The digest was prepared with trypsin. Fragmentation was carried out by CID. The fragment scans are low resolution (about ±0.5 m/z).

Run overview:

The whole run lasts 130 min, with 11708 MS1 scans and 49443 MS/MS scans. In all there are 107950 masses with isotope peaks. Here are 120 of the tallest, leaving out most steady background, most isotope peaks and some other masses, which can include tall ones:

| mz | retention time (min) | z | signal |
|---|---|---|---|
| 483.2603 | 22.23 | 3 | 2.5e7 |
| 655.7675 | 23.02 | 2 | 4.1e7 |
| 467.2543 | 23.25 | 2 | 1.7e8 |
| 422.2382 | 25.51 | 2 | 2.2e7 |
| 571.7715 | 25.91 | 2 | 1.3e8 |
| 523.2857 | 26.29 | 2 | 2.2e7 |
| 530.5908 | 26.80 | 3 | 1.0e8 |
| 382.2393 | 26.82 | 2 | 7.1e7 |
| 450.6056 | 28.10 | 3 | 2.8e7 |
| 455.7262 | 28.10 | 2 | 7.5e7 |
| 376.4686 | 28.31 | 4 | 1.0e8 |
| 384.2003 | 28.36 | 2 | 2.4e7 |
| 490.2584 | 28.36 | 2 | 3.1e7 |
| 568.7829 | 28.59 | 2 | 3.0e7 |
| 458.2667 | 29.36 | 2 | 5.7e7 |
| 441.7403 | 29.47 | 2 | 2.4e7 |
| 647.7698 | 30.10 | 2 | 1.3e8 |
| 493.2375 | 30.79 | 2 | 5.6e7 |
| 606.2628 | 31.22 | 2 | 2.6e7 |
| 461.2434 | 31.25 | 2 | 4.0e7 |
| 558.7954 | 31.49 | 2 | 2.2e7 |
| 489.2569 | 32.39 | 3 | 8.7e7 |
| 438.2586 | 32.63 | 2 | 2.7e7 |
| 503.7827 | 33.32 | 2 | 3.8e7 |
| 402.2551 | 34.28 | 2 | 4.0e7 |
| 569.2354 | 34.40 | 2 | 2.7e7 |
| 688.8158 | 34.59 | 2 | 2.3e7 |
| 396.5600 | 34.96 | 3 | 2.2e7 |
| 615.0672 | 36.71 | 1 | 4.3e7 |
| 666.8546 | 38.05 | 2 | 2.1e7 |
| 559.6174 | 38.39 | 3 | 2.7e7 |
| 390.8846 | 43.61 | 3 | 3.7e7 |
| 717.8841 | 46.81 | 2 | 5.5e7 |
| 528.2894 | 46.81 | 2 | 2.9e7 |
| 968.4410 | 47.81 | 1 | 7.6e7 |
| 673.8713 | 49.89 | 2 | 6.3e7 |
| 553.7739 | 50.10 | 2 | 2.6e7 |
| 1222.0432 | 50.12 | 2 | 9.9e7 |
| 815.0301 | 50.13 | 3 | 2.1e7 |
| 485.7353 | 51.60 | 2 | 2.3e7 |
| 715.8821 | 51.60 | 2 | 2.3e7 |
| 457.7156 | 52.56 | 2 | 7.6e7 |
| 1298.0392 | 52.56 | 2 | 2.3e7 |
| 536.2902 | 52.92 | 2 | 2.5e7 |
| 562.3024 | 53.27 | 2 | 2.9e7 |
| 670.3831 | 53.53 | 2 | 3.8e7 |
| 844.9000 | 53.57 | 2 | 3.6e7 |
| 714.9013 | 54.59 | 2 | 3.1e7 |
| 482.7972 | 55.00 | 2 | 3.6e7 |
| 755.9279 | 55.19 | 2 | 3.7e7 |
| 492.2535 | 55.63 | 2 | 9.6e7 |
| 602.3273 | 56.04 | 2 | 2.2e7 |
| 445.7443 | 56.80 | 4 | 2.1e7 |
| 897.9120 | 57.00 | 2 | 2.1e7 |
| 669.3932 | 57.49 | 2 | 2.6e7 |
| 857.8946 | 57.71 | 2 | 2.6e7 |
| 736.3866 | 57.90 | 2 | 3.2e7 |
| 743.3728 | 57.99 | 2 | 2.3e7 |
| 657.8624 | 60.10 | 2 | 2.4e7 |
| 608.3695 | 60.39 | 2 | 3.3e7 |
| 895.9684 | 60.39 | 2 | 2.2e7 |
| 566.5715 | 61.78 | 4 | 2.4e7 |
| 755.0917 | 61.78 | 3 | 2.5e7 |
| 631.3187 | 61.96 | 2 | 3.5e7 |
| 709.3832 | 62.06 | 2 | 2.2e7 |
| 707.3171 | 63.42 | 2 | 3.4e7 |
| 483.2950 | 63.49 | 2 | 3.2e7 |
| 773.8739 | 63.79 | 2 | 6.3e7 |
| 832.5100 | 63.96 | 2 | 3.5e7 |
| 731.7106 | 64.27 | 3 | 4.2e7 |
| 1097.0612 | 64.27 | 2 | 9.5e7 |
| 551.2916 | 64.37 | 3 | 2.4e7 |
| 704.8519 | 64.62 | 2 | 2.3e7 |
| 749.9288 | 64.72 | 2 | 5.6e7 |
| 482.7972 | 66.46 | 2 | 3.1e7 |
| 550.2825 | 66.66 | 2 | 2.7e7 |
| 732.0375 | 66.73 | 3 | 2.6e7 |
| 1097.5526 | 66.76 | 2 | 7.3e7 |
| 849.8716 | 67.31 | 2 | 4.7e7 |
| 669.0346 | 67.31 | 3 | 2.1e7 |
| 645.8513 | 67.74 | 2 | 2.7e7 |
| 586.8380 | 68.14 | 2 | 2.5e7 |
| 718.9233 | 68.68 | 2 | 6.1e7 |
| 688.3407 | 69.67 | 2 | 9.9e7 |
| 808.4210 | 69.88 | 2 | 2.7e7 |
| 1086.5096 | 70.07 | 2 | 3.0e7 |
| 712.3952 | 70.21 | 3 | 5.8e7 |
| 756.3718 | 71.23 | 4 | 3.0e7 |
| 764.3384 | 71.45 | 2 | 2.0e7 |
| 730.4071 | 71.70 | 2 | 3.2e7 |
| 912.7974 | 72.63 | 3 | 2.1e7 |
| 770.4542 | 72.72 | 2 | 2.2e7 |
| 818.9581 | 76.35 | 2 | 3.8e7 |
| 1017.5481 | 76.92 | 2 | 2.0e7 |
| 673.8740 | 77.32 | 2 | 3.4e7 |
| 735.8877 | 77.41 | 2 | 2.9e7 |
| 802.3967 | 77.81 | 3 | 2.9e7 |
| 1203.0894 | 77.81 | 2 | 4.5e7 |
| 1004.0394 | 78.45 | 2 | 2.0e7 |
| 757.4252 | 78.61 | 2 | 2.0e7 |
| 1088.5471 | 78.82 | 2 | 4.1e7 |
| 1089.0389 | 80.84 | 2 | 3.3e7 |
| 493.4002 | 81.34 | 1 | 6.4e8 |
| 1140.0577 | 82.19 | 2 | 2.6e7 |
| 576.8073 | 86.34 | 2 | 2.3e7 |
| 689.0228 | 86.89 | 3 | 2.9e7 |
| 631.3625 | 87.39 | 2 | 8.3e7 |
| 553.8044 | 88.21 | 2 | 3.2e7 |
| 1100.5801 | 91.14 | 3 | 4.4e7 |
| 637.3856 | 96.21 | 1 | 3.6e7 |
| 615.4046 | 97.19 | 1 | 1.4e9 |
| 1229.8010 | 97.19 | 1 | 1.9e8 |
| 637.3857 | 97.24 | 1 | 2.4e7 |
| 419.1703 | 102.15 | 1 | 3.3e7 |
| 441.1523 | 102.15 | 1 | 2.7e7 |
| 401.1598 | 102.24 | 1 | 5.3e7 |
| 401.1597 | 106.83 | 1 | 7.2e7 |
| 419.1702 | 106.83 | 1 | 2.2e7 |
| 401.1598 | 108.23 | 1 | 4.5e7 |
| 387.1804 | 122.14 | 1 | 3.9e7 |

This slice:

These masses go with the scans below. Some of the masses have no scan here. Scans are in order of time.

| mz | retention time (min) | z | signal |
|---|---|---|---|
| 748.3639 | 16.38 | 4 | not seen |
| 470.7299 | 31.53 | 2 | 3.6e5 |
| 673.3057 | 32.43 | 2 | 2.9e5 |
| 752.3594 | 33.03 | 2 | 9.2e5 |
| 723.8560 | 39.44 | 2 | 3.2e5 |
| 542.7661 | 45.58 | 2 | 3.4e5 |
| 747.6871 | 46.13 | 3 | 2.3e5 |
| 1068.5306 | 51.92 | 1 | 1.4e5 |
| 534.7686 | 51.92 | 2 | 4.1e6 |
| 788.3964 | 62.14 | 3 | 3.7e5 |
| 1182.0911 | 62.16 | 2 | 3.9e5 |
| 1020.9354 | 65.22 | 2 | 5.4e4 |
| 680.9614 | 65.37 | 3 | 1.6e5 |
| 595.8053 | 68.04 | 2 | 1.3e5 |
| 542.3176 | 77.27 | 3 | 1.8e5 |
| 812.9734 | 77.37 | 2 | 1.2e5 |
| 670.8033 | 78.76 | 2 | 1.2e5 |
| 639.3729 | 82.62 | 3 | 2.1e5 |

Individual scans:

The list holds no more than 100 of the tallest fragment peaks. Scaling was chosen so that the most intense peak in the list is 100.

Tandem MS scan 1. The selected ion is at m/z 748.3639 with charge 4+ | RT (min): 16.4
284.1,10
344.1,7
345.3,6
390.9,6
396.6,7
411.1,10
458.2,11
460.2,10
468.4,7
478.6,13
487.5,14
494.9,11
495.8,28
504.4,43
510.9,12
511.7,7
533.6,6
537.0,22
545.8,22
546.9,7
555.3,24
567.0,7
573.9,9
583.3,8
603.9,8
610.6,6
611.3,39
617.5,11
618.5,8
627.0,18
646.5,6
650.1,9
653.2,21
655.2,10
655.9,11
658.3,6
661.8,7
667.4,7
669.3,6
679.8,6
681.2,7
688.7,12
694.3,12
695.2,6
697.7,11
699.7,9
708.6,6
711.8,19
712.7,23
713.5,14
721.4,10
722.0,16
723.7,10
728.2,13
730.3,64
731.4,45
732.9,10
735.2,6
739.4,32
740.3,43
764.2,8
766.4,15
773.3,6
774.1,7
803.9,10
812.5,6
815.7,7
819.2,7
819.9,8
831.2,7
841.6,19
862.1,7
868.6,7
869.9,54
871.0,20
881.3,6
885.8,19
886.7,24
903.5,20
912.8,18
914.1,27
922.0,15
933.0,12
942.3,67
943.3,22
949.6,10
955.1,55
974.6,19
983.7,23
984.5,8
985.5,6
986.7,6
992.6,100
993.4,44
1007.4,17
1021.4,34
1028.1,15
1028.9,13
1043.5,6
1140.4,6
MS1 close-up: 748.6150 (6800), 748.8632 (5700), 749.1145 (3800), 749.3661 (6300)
Fragment ions: 504.4 -> b10++, 583.3 -> b12++, 627.0 -> b13++, 694.3 -> b7, 695.2 -> b7 iso1, 841.6 -> y17++, 869.9 -> y18++, 885.8 -> b19++, 942.3 -> y20++, 955.1 -> y30+++, 992.6 -> y21++, 1007.4 -> b10, 1021.4 -> y10, 1028.1 -> y22++
Top candidate: KGPKPADNQATGSGSTASDAKPSGQDTSTTK, probability 99%

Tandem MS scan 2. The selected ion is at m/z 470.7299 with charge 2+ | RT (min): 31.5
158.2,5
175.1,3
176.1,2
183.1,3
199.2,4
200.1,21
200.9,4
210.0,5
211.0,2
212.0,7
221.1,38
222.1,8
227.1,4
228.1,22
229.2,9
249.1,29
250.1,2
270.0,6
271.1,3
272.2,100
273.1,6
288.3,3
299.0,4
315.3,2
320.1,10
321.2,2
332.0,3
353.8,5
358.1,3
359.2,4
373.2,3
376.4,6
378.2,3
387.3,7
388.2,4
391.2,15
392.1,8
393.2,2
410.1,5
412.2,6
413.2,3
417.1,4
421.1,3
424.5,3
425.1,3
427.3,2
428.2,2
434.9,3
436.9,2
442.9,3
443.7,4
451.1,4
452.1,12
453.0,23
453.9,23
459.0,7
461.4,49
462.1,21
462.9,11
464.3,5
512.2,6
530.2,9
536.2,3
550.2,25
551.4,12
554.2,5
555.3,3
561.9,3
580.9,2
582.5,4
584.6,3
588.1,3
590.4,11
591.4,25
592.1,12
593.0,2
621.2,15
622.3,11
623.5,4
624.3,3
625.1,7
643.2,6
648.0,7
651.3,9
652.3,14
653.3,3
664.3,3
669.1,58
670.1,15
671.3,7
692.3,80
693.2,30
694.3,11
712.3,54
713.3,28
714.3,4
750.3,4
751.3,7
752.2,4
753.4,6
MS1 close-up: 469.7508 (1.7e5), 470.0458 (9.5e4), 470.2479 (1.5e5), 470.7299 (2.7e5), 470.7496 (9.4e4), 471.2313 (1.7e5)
Fragment ions: 175.1 -> y1, 221.1 -> a2, 249.1 -> b2, 272.2 -> y2, 320.1 -> b3, 391.2 -> b4, 461.4 -> precursor-H2O++, 550.2 -> y4, 551.4 -> y4 iso1, 554.2 -> b5, 621.2 -> y5, 669.1 -> b6, 670.1 -> b6 iso1, 692.3 -> y6, 693.2 -> y6 iso1
Top candidate: TFAAYDPR, probability 99%

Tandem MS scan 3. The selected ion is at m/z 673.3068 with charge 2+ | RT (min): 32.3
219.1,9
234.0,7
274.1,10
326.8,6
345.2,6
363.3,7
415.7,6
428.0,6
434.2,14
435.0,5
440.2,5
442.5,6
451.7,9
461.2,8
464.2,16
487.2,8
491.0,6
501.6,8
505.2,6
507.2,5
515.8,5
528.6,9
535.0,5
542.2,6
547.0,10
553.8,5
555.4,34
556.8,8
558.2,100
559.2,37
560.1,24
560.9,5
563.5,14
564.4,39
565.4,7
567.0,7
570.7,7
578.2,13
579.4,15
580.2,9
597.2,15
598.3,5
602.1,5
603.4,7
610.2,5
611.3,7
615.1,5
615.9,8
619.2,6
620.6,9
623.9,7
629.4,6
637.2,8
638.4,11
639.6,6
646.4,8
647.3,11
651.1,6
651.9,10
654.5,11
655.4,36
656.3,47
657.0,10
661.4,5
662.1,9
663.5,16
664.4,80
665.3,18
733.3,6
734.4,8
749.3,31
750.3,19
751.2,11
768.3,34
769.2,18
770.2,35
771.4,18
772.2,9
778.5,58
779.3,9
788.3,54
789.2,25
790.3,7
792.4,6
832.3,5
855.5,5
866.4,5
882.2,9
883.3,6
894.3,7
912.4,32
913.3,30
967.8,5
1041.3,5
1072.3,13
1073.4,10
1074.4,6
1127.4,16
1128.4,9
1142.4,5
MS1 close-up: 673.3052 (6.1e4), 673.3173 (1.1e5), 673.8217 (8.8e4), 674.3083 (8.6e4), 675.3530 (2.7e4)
Fragment ions: 274.1 -> b2, 434.2 -> b3, 435.0 -> b3 iso1, 461.2 -> y4, 491.0 -> b4, 558.2 -> y5, 559.2 -> y5 iso1, 578.2 -> b5, 664.4 -> precursor-H2O++, 768.3 -> y7, 769.2 -> y7 iso1, 770.2 -> b7-H2O, 771.4 -> b7-H2O iso1, 788.3 -> b7, 789.2 -> b7 iso1, 855.5 -> y8, 894.3 -> y9-H2O, 912.4 -> y9, 1072.3 -> y10, 1073.4 -> y10 iso1, 1142.4 -> b10
Top candidate: C[Carbamidomethyl]LC[Carbamidomethyl]GSPLPPC[Carbamidomethyl]GK, probability 99%

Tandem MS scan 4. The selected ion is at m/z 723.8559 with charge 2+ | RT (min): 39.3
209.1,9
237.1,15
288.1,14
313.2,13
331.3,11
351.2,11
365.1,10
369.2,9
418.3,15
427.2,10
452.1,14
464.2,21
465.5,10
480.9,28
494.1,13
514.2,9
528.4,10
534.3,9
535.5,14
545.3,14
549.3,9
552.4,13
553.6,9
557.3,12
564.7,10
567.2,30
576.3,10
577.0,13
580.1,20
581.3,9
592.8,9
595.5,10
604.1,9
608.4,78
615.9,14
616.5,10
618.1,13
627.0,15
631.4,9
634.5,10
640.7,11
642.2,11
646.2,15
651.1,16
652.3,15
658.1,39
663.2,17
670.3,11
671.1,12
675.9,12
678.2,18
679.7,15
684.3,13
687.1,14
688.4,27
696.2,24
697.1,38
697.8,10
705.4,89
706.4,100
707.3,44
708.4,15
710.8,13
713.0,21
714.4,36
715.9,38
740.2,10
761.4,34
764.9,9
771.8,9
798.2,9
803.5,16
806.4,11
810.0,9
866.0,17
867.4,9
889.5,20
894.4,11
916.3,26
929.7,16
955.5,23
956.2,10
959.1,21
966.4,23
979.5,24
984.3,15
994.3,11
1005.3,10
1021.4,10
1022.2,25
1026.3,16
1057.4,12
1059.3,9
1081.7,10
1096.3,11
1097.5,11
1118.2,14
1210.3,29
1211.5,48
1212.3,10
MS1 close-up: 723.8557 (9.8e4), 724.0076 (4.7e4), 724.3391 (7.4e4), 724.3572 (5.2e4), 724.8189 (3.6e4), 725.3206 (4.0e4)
Fragment ions: 237.1 -> b2, 351.2 -> y3, 464.2 -> y4, 545.3 -> y5-H2O, 580.1 -> b5, 707.3 -> y7, 708.4 -> y7 iso1, 714.4 -> precursor-H2O++, 740.2 -> b6, 867.4 -> y8, 966.4 -> y9, 1096.3 -> b10
Top candidate: HVEDVC[Carbamidomethyl]SGVIFGK, probability 90%

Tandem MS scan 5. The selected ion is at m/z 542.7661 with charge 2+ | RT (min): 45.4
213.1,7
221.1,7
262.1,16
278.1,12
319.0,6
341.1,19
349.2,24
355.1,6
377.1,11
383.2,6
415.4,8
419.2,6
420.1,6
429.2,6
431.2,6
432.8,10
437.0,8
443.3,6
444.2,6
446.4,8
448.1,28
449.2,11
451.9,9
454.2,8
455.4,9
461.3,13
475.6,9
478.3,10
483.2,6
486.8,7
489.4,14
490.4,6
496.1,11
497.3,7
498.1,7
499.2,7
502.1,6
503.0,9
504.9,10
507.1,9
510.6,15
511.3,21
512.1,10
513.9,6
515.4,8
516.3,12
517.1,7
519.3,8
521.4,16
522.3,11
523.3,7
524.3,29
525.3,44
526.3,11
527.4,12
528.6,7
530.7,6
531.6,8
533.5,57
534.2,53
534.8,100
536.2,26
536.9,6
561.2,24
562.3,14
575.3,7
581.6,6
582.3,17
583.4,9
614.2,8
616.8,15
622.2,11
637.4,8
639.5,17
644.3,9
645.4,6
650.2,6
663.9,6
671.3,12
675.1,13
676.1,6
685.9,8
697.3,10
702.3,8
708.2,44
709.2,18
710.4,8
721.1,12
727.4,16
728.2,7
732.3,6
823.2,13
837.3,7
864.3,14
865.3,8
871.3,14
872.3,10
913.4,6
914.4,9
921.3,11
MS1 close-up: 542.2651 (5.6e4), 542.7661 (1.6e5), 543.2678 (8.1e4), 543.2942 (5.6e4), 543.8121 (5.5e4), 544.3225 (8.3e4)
Fragment ions: 221.1 -> b2, 262.1 -> y2, 278.1 -> b3, 377.1 -> b4, 432.8 -> y7++, 448.1 -> y3, 449.2 -> y3 iso1, 461.3 -> y8++, 533.5 -> precursor-H2O++, 561.2 -> y4, 708.2 -> y5, 709.2 -> y5 iso1, 823.2 -> b7, 864.3 -> y7, 865.3 -> y7 iso1, 921.3 -> y8
Top candidate: YGGVM[Oxidation]LWSR, probability 99%

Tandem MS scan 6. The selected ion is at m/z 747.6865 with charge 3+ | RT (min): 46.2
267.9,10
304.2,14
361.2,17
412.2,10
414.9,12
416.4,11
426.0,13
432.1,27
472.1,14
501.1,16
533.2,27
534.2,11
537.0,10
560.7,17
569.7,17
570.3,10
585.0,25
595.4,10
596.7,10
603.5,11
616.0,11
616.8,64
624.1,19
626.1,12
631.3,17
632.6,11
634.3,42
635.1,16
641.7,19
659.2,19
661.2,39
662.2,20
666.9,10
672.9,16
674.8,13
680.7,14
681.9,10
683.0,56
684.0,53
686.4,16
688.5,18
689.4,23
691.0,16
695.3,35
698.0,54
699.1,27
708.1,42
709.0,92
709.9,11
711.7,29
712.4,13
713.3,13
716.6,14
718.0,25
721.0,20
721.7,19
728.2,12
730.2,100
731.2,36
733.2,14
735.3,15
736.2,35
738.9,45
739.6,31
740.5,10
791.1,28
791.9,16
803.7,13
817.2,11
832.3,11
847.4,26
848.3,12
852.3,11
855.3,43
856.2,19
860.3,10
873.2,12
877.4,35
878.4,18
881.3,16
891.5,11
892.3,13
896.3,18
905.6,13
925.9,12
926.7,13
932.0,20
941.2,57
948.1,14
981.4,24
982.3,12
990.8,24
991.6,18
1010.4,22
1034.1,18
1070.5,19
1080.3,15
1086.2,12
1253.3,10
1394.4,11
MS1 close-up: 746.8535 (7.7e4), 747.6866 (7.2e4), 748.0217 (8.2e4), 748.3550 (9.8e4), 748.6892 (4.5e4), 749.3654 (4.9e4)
Fragment ions: 304.2 -> y2, 361.2 -> y3, 432.1 -> y4, 533.2 -> y5, 534.2 -> y5 iso1, 569.7 -> y9++, 634.3 -> y10++, 661.2 -> y6, 662.2 -> y6 iso1, 683.0 -> y11++, 698.0 -> b11++, 730.2 -> b6-H2O, 731.2 -> b6-H2O iso1, 791.1 -> b12++, 847.4 -> y7, 848.3 -> y7 iso1, 855.3 -> b13++, 860.3 -> b7-NH3, 877.4 -> b7, 878.4 -> b7 iso1, 905.6 -> b14++, 941.2 -> b15++, 990.8 -> y16++, 1010.4 -> y8, 1034.1 -> b17++
Top candidate: FITKEEEPEQYWQTAGER, probability 99%

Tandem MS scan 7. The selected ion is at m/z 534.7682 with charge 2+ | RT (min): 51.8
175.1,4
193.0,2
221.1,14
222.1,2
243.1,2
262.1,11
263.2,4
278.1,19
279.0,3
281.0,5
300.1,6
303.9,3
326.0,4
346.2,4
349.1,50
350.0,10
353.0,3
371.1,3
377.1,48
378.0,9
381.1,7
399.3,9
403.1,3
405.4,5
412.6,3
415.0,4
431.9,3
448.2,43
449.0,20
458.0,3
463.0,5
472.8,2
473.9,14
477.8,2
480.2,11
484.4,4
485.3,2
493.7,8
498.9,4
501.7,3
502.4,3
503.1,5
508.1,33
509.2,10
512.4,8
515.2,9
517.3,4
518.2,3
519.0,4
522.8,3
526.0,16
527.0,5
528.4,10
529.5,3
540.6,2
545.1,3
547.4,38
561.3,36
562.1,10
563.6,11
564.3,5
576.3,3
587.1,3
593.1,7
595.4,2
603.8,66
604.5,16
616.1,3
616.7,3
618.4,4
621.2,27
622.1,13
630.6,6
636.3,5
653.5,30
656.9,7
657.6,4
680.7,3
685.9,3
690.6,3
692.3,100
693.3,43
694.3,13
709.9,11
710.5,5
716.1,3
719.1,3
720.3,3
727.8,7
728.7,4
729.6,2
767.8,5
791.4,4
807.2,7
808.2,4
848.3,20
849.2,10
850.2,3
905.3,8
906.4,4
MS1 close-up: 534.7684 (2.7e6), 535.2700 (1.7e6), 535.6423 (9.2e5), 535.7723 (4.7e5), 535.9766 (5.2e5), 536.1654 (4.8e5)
Against scan 5, this peptide measures about 16.00 Da lighter. Recurring here: that scan's b2, b3, b4, y2, y3 and y4. Shifted by that mass: that scan's b7 to 807.2, y5 to 692.3, y7 to 848.3.
Fragment ions: 175.1 -> y1, 193.0 -> a2, 221.1 -> b2, 262.1 -> y2, 278.1 -> b3, 377.1 -> b4, 378.0 -> b4 iso1, 448.2 -> y3, 480.2 -> a5, 508.1 -> b5, 509.2 -> b5 iso1, 561.3 -> y4, 562.1 -> y4 iso1, 621.2 -> b6, 622.1 -> b6 iso1, 692.3 -> y5, 693.3 -> y5 iso1, 791.4 -> y6, 807.2 -> b7, 808.2 -> b7 iso1, 848.3 -> y7, 849.2 -> y7 iso1
Top candidate: YGGVMLWSR, probability 99%

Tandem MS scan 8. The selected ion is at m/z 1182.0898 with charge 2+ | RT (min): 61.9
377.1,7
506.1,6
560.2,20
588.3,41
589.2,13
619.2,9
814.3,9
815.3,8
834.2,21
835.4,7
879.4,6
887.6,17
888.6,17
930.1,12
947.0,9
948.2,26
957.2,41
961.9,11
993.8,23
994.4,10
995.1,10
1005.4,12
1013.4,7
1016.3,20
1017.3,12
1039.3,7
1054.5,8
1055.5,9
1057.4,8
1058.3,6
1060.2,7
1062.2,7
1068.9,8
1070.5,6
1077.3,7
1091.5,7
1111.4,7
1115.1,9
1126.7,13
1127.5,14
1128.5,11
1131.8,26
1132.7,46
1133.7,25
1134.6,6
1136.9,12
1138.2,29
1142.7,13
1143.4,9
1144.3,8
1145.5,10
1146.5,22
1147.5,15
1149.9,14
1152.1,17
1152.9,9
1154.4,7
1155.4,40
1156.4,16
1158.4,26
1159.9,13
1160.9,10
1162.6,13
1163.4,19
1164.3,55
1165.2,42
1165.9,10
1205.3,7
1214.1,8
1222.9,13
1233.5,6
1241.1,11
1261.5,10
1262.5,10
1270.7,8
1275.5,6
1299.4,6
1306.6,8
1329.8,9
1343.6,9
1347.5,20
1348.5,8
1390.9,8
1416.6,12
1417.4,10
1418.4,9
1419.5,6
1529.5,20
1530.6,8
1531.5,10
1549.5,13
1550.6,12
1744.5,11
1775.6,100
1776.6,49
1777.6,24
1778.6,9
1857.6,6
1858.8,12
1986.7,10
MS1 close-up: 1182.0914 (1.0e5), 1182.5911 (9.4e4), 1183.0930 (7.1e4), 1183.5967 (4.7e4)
Fragment ions: 377.1 -> y3, 506.1 -> y4, 560.2 -> a5, 588.3 -> b5, 589.2 -> b5 iso1, 619.2 -> y5, 814.3 -> b7, 834.2 -> y7, 835.4 -> y7 iso1, 879.4 -> y16-H2O++, 957.2 -> y17++, 1013.4 -> y18++, 1016.3 -> b9, 1017.3 -> b9 iso1, 1057.4 -> y9-H2O, 1146.5 -> y10, 1147.5 -> y10 iso1, 1233.5 -> y11, 1347.5 -> y12, 1348.5 -> y12 iso1, 1416.6 -> b13, 1529.5 -> b14, 1530.6 -> b14 iso1, 1549.5 -> y14, 1550.6 -> y14 iso1, 1744.5 -> b16, 1775.6 -> y16, 1776.6 -> y16 iso1, 1986.7 -> b18
Top candidate: [Gln->pyro-Glu]-QLLLHPESDNSAQLSQIETEK, probability 99%

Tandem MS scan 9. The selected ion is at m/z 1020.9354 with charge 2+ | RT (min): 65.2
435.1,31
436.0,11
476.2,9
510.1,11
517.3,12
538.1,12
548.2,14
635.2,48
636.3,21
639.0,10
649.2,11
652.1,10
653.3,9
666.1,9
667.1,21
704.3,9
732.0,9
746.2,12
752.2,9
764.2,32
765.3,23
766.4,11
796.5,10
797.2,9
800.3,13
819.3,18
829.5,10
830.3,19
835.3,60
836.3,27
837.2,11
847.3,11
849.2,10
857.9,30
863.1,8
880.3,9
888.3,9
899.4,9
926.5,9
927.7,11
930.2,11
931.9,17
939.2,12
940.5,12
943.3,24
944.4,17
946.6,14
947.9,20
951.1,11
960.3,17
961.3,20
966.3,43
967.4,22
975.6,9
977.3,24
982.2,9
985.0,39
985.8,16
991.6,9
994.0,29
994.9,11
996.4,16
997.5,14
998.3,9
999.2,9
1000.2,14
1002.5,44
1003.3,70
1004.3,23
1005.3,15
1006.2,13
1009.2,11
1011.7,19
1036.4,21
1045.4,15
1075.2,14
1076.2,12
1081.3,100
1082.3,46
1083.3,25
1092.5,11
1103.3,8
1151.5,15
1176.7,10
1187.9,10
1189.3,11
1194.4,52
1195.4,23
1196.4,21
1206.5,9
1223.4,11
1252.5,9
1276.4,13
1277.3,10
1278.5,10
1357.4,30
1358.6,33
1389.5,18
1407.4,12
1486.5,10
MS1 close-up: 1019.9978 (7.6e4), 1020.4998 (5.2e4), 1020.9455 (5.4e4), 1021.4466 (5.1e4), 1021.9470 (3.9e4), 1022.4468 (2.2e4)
Fragment ions: 435.1 -> y3, 436.0 -> y3 iso1, 538.1 -> b5-NH3, 548.2 -> y4, 635.2 -> y5, 636.3 -> y5 iso1, 666.1 -> b6-H2O, 667.1 -> b6-NH3, 764.2 -> y6, 835.3 -> y7, 836.3 -> y7 iso1, 847.3 -> b7, 857.9 -> y15++, 960.3 -> b8, 966.3 -> y8, 967.4 -> y8 iso1, 1081.3 -> y9, 1082.3 -> y9 iso1, 1189.3 -> b10-NH3, 1194.4 -> y10, 1195.4 -> y10 iso1, 1357.4 -> y11, 1486.5 -> y12
Top candidate: YYGGNEYIDMAESLC[Carbamidomethyl]QK, probability 99%

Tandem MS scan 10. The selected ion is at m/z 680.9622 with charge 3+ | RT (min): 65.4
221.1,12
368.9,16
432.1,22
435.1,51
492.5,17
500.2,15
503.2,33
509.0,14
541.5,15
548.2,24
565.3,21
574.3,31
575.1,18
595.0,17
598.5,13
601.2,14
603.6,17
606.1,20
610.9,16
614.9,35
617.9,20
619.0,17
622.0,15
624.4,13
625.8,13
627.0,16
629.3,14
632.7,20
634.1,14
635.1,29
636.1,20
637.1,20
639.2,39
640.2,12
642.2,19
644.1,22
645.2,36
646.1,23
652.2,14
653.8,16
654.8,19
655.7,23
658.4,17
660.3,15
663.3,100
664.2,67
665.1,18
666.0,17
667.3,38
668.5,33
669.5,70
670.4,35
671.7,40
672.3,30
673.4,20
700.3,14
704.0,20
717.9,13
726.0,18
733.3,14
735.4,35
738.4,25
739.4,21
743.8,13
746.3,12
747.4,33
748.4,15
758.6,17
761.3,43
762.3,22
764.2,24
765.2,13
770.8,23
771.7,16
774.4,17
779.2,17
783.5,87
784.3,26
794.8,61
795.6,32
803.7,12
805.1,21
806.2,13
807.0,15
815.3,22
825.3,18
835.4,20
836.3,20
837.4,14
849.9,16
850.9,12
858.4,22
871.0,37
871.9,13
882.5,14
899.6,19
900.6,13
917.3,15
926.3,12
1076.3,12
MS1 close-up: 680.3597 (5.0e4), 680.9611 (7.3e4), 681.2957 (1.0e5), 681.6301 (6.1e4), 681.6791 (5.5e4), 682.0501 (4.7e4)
Same neutral mass as scan 9, in a different charge state and at about the same time. Shared peaks include scan 9's y3, y4, y5, y6 and y7.
Fragment ions: 435.1 -> y3, 541.5 -> y9++, 548.2 -> y4, 635.1 -> y5, 639.2 -> b11++, 704.0 -> b12++, 743.8 -> y12++, 747.4 -> b13++, 764.2 -> y6, 765.2 -> y6 iso1, 794.8 -> b14-H2O++, 835.4 -> y7
Top candidate: YYGGNEYIDMAESLC[Carbamidomethyl]QK, probability 90%

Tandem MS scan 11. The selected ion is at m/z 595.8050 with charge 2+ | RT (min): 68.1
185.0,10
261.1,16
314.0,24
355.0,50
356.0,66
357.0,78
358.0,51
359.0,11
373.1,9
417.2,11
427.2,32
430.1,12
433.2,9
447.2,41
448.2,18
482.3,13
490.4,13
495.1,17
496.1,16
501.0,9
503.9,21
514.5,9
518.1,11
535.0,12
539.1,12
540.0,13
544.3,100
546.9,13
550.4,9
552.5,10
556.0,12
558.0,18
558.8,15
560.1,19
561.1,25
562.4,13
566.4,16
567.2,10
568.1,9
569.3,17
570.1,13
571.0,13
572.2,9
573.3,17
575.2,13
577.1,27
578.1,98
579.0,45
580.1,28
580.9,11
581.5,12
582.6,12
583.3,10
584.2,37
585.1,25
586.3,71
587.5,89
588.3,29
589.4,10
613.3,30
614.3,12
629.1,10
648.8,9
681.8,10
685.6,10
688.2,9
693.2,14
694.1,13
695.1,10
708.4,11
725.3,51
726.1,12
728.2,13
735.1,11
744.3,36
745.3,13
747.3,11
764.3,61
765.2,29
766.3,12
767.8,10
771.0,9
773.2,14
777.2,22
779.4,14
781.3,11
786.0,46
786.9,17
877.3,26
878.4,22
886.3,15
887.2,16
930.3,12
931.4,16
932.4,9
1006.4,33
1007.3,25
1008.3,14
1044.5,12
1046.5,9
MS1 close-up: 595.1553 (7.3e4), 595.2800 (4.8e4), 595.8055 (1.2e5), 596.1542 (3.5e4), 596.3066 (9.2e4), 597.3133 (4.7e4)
Fragment ions: 185.0 -> b2, 261.1 -> y2, 314.0 -> b3, 427.2 -> b4, 430.1 -> y3-NH3, 447.2 -> y3, 578.1 -> y4, 579.0 -> y4 iso1, 613.3 -> b5, 614.3 -> b5 iso1, 744.3 -> b6, 745.3 -> b6 iso1, 747.3 -> y5-NH3, 764.3 -> y5, 765.2 -> y5 iso1, 877.3 -> y6, 930.3 -> b7, 1006.4 -> y7, 1007.3 -> y7 iso1, 1044.5 -> b8
Top candidate: AIELWMWNK, probability 99%

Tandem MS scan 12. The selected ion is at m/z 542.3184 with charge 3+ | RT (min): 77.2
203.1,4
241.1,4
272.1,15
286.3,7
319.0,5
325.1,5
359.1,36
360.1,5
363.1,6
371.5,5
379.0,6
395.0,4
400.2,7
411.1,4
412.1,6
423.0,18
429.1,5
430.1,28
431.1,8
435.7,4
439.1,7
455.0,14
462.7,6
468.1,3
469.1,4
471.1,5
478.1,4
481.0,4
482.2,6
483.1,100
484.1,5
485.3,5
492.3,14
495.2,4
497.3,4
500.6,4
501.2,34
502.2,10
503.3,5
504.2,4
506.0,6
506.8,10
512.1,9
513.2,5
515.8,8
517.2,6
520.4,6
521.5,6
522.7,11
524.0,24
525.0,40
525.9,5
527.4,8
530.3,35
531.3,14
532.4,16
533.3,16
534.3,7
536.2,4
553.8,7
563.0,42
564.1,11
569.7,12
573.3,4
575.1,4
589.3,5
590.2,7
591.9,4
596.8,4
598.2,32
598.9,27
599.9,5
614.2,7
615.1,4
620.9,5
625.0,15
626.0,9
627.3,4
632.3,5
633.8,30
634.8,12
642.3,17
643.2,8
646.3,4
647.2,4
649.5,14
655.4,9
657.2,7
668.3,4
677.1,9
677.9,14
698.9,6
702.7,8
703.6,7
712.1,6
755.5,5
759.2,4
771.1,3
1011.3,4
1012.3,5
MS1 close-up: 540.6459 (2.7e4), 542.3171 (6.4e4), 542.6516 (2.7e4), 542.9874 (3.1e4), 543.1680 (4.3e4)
Fragment ions: 203.1 -> b2, 272.1 -> y2, 359.1 -> y3, 360.1 -> y3 iso1, 429.1 -> b4, 430.1 -> y4, 431.1 -> y4 iso1, 435.7 -> y9++, 492.3 -> y10++, 501.2 -> y5, 502.2 -> y5 iso1, 563.0 -> b11++, 598.2 -> b12++, 598.9 -> y12++, 614.2 -> y6, 625.0 -> b13-H2O++, 633.8 -> b13++, 642.3 -> b6, 643.2 -> b6 iso1, 655.4 -> y13++
Top candidate: TTLLNVLAGQLAASPR, probability 99%

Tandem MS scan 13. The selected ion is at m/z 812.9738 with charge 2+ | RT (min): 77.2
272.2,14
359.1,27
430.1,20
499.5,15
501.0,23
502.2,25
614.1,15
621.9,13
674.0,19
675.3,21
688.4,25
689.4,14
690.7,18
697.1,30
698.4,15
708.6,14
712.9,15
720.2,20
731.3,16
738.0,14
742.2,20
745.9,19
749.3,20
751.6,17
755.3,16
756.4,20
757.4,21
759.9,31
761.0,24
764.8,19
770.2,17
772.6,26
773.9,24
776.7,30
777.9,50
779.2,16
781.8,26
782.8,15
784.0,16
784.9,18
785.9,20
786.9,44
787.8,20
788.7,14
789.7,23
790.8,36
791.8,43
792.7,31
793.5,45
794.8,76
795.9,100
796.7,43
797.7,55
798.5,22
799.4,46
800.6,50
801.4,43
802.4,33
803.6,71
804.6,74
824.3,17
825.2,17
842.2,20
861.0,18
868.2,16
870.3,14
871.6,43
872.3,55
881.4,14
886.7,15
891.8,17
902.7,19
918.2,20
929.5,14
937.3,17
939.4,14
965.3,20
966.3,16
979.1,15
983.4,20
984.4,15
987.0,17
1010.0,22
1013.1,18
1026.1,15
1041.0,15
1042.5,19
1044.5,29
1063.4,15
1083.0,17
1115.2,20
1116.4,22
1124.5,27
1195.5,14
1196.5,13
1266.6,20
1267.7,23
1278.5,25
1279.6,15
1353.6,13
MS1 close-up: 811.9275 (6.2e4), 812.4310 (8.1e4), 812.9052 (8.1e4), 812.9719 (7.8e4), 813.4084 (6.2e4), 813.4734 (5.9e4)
The same neutral mass as scan 12, at another charge and at about the same time. Recurring here: that scan's y2, y3, y4 and y5.
Fragment ions: 272.2 -> y2, 359.1 -> y3, 430.1 -> y4, 501.0 -> y5, 614.1 -> y6 or a6, 742.2 -> y7, 755.3 -> b7, 799.4 -> y8, 803.6 -> precursor-H2O++, 870.3 -> y9, 983.4 -> y10, 984.4 -> y10 iso1, 1124.5 -> b11, 1195.5 -> b12, 1266.6 -> b13, 1353.6 -> b14
Top candidate: TTLLNVLAGQLAASPR, probability 99%

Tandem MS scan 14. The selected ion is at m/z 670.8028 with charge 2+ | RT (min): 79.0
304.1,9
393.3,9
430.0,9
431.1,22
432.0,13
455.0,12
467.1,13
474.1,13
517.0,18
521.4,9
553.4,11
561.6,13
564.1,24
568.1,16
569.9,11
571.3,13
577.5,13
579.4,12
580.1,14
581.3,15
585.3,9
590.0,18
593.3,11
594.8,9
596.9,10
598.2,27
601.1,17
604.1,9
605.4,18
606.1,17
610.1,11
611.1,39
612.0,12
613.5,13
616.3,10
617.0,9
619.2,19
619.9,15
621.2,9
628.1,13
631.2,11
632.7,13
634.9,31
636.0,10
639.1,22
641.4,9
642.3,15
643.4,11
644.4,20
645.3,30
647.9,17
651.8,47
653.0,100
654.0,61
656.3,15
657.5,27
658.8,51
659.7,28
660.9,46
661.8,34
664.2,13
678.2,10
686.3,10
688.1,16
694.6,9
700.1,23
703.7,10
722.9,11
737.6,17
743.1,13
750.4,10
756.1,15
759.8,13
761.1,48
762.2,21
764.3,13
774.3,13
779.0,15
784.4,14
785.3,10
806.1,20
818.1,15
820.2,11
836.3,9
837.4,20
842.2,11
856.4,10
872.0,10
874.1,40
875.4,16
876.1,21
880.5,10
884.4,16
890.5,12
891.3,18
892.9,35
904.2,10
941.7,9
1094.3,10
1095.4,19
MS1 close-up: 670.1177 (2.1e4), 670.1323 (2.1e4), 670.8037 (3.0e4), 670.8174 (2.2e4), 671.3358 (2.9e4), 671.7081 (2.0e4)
Fragment ions: 304.1 -> y2 or b3, 467.1 -> b4, 580.1 -> b5 or y4-H2O, 598.2 -> y4, 743.1 -> b6, 761.1 -> y5, 762.2 -> y5 iso1, 874.1 -> y6, 1094.3 -> y8
Top candidate: DMGYLYFFER, probability 90%

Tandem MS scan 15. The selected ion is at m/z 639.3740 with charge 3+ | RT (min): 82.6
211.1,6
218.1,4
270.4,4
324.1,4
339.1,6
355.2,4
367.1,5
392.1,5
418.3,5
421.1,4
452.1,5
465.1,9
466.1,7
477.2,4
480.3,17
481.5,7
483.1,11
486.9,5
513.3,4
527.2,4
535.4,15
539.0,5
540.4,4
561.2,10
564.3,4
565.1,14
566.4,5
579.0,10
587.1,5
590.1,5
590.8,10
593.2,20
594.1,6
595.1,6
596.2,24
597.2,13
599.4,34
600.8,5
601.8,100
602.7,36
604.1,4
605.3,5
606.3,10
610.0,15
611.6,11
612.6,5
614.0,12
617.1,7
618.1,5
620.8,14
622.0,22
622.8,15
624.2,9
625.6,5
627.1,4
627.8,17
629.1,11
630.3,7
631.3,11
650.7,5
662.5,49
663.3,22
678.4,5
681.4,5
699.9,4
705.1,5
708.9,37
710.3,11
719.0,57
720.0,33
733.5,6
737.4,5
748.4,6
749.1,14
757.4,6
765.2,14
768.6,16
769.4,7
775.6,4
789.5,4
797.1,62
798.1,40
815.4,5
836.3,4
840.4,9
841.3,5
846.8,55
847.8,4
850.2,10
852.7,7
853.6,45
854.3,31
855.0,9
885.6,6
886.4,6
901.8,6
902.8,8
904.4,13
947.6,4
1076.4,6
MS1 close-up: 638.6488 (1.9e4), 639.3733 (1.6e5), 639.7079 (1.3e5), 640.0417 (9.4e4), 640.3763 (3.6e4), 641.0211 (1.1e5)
Fragment ions: 211.1 -> b2, 218.1 -> y2, 324.1 -> b3, 465.1 -> y4-H2O or b10-H2O++, 480.3 -> b5, 481.5 -> b5 iso1, 483.1 -> y4, 593.2 -> b6, 594.1 -> b6 iso1, 596.2 -> y5, 601.8 -> y17+++, 662.5 -> y12++, 719.0 -> y13++, 737.4 -> b8, 768.6 -> y14++, 797.1 -> y15++, 840.4 -> y7, 841.3 -> y7 iso1, 850.2 -> b16++, 853.6 -> y16++, 947.6 -> b10, 1076.4 -> b11
Top candidate: LPLGVIGSPLEMILQHAK, probability 99%

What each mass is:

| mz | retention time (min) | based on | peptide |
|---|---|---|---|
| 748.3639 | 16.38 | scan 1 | KGPKPADNQATGSGSTASDAKPSGQDTSTTK |
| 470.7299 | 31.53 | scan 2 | TFAAYDPR |
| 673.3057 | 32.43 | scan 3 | C[Carbamidomethyl]LC[Carbamidomethyl]GSPLPPC[Carbamidomethyl]GK |
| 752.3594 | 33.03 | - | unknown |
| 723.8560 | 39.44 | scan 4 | HVEDVC[Carbamidomethyl]SGVIFGK |
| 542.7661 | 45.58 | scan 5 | YGGVM[Oxidation]LWSR |
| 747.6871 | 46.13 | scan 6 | FITKEEEPEQYWQTAGER |
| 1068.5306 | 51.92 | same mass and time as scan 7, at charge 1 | YGGVMLWSR |
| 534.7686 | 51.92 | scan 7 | YGGVMLWSR |
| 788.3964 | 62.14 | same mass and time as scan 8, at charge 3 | [Gln->pyro-Glu]-QLLLHPESDNSAQLSQIETEK |
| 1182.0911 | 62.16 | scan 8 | [Gln->pyro-Glu]-QLLLHPESDNSAQLSQIETEK |
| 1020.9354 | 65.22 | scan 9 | YYGGNEYIDMAESLC[Carbamidomethyl]QK |
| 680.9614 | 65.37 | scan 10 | YYGGNEYIDMAESLC[Carbamidomethyl]QK |
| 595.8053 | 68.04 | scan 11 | AIELWMWNK |
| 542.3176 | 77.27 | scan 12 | TTLLNVLAGQLAASPR |
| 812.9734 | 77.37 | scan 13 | TTLLNVLAGQLAASPR |
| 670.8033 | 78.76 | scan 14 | DMGYLYFFER |
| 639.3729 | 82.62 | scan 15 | LPLGVIGSPLEMILQHAK |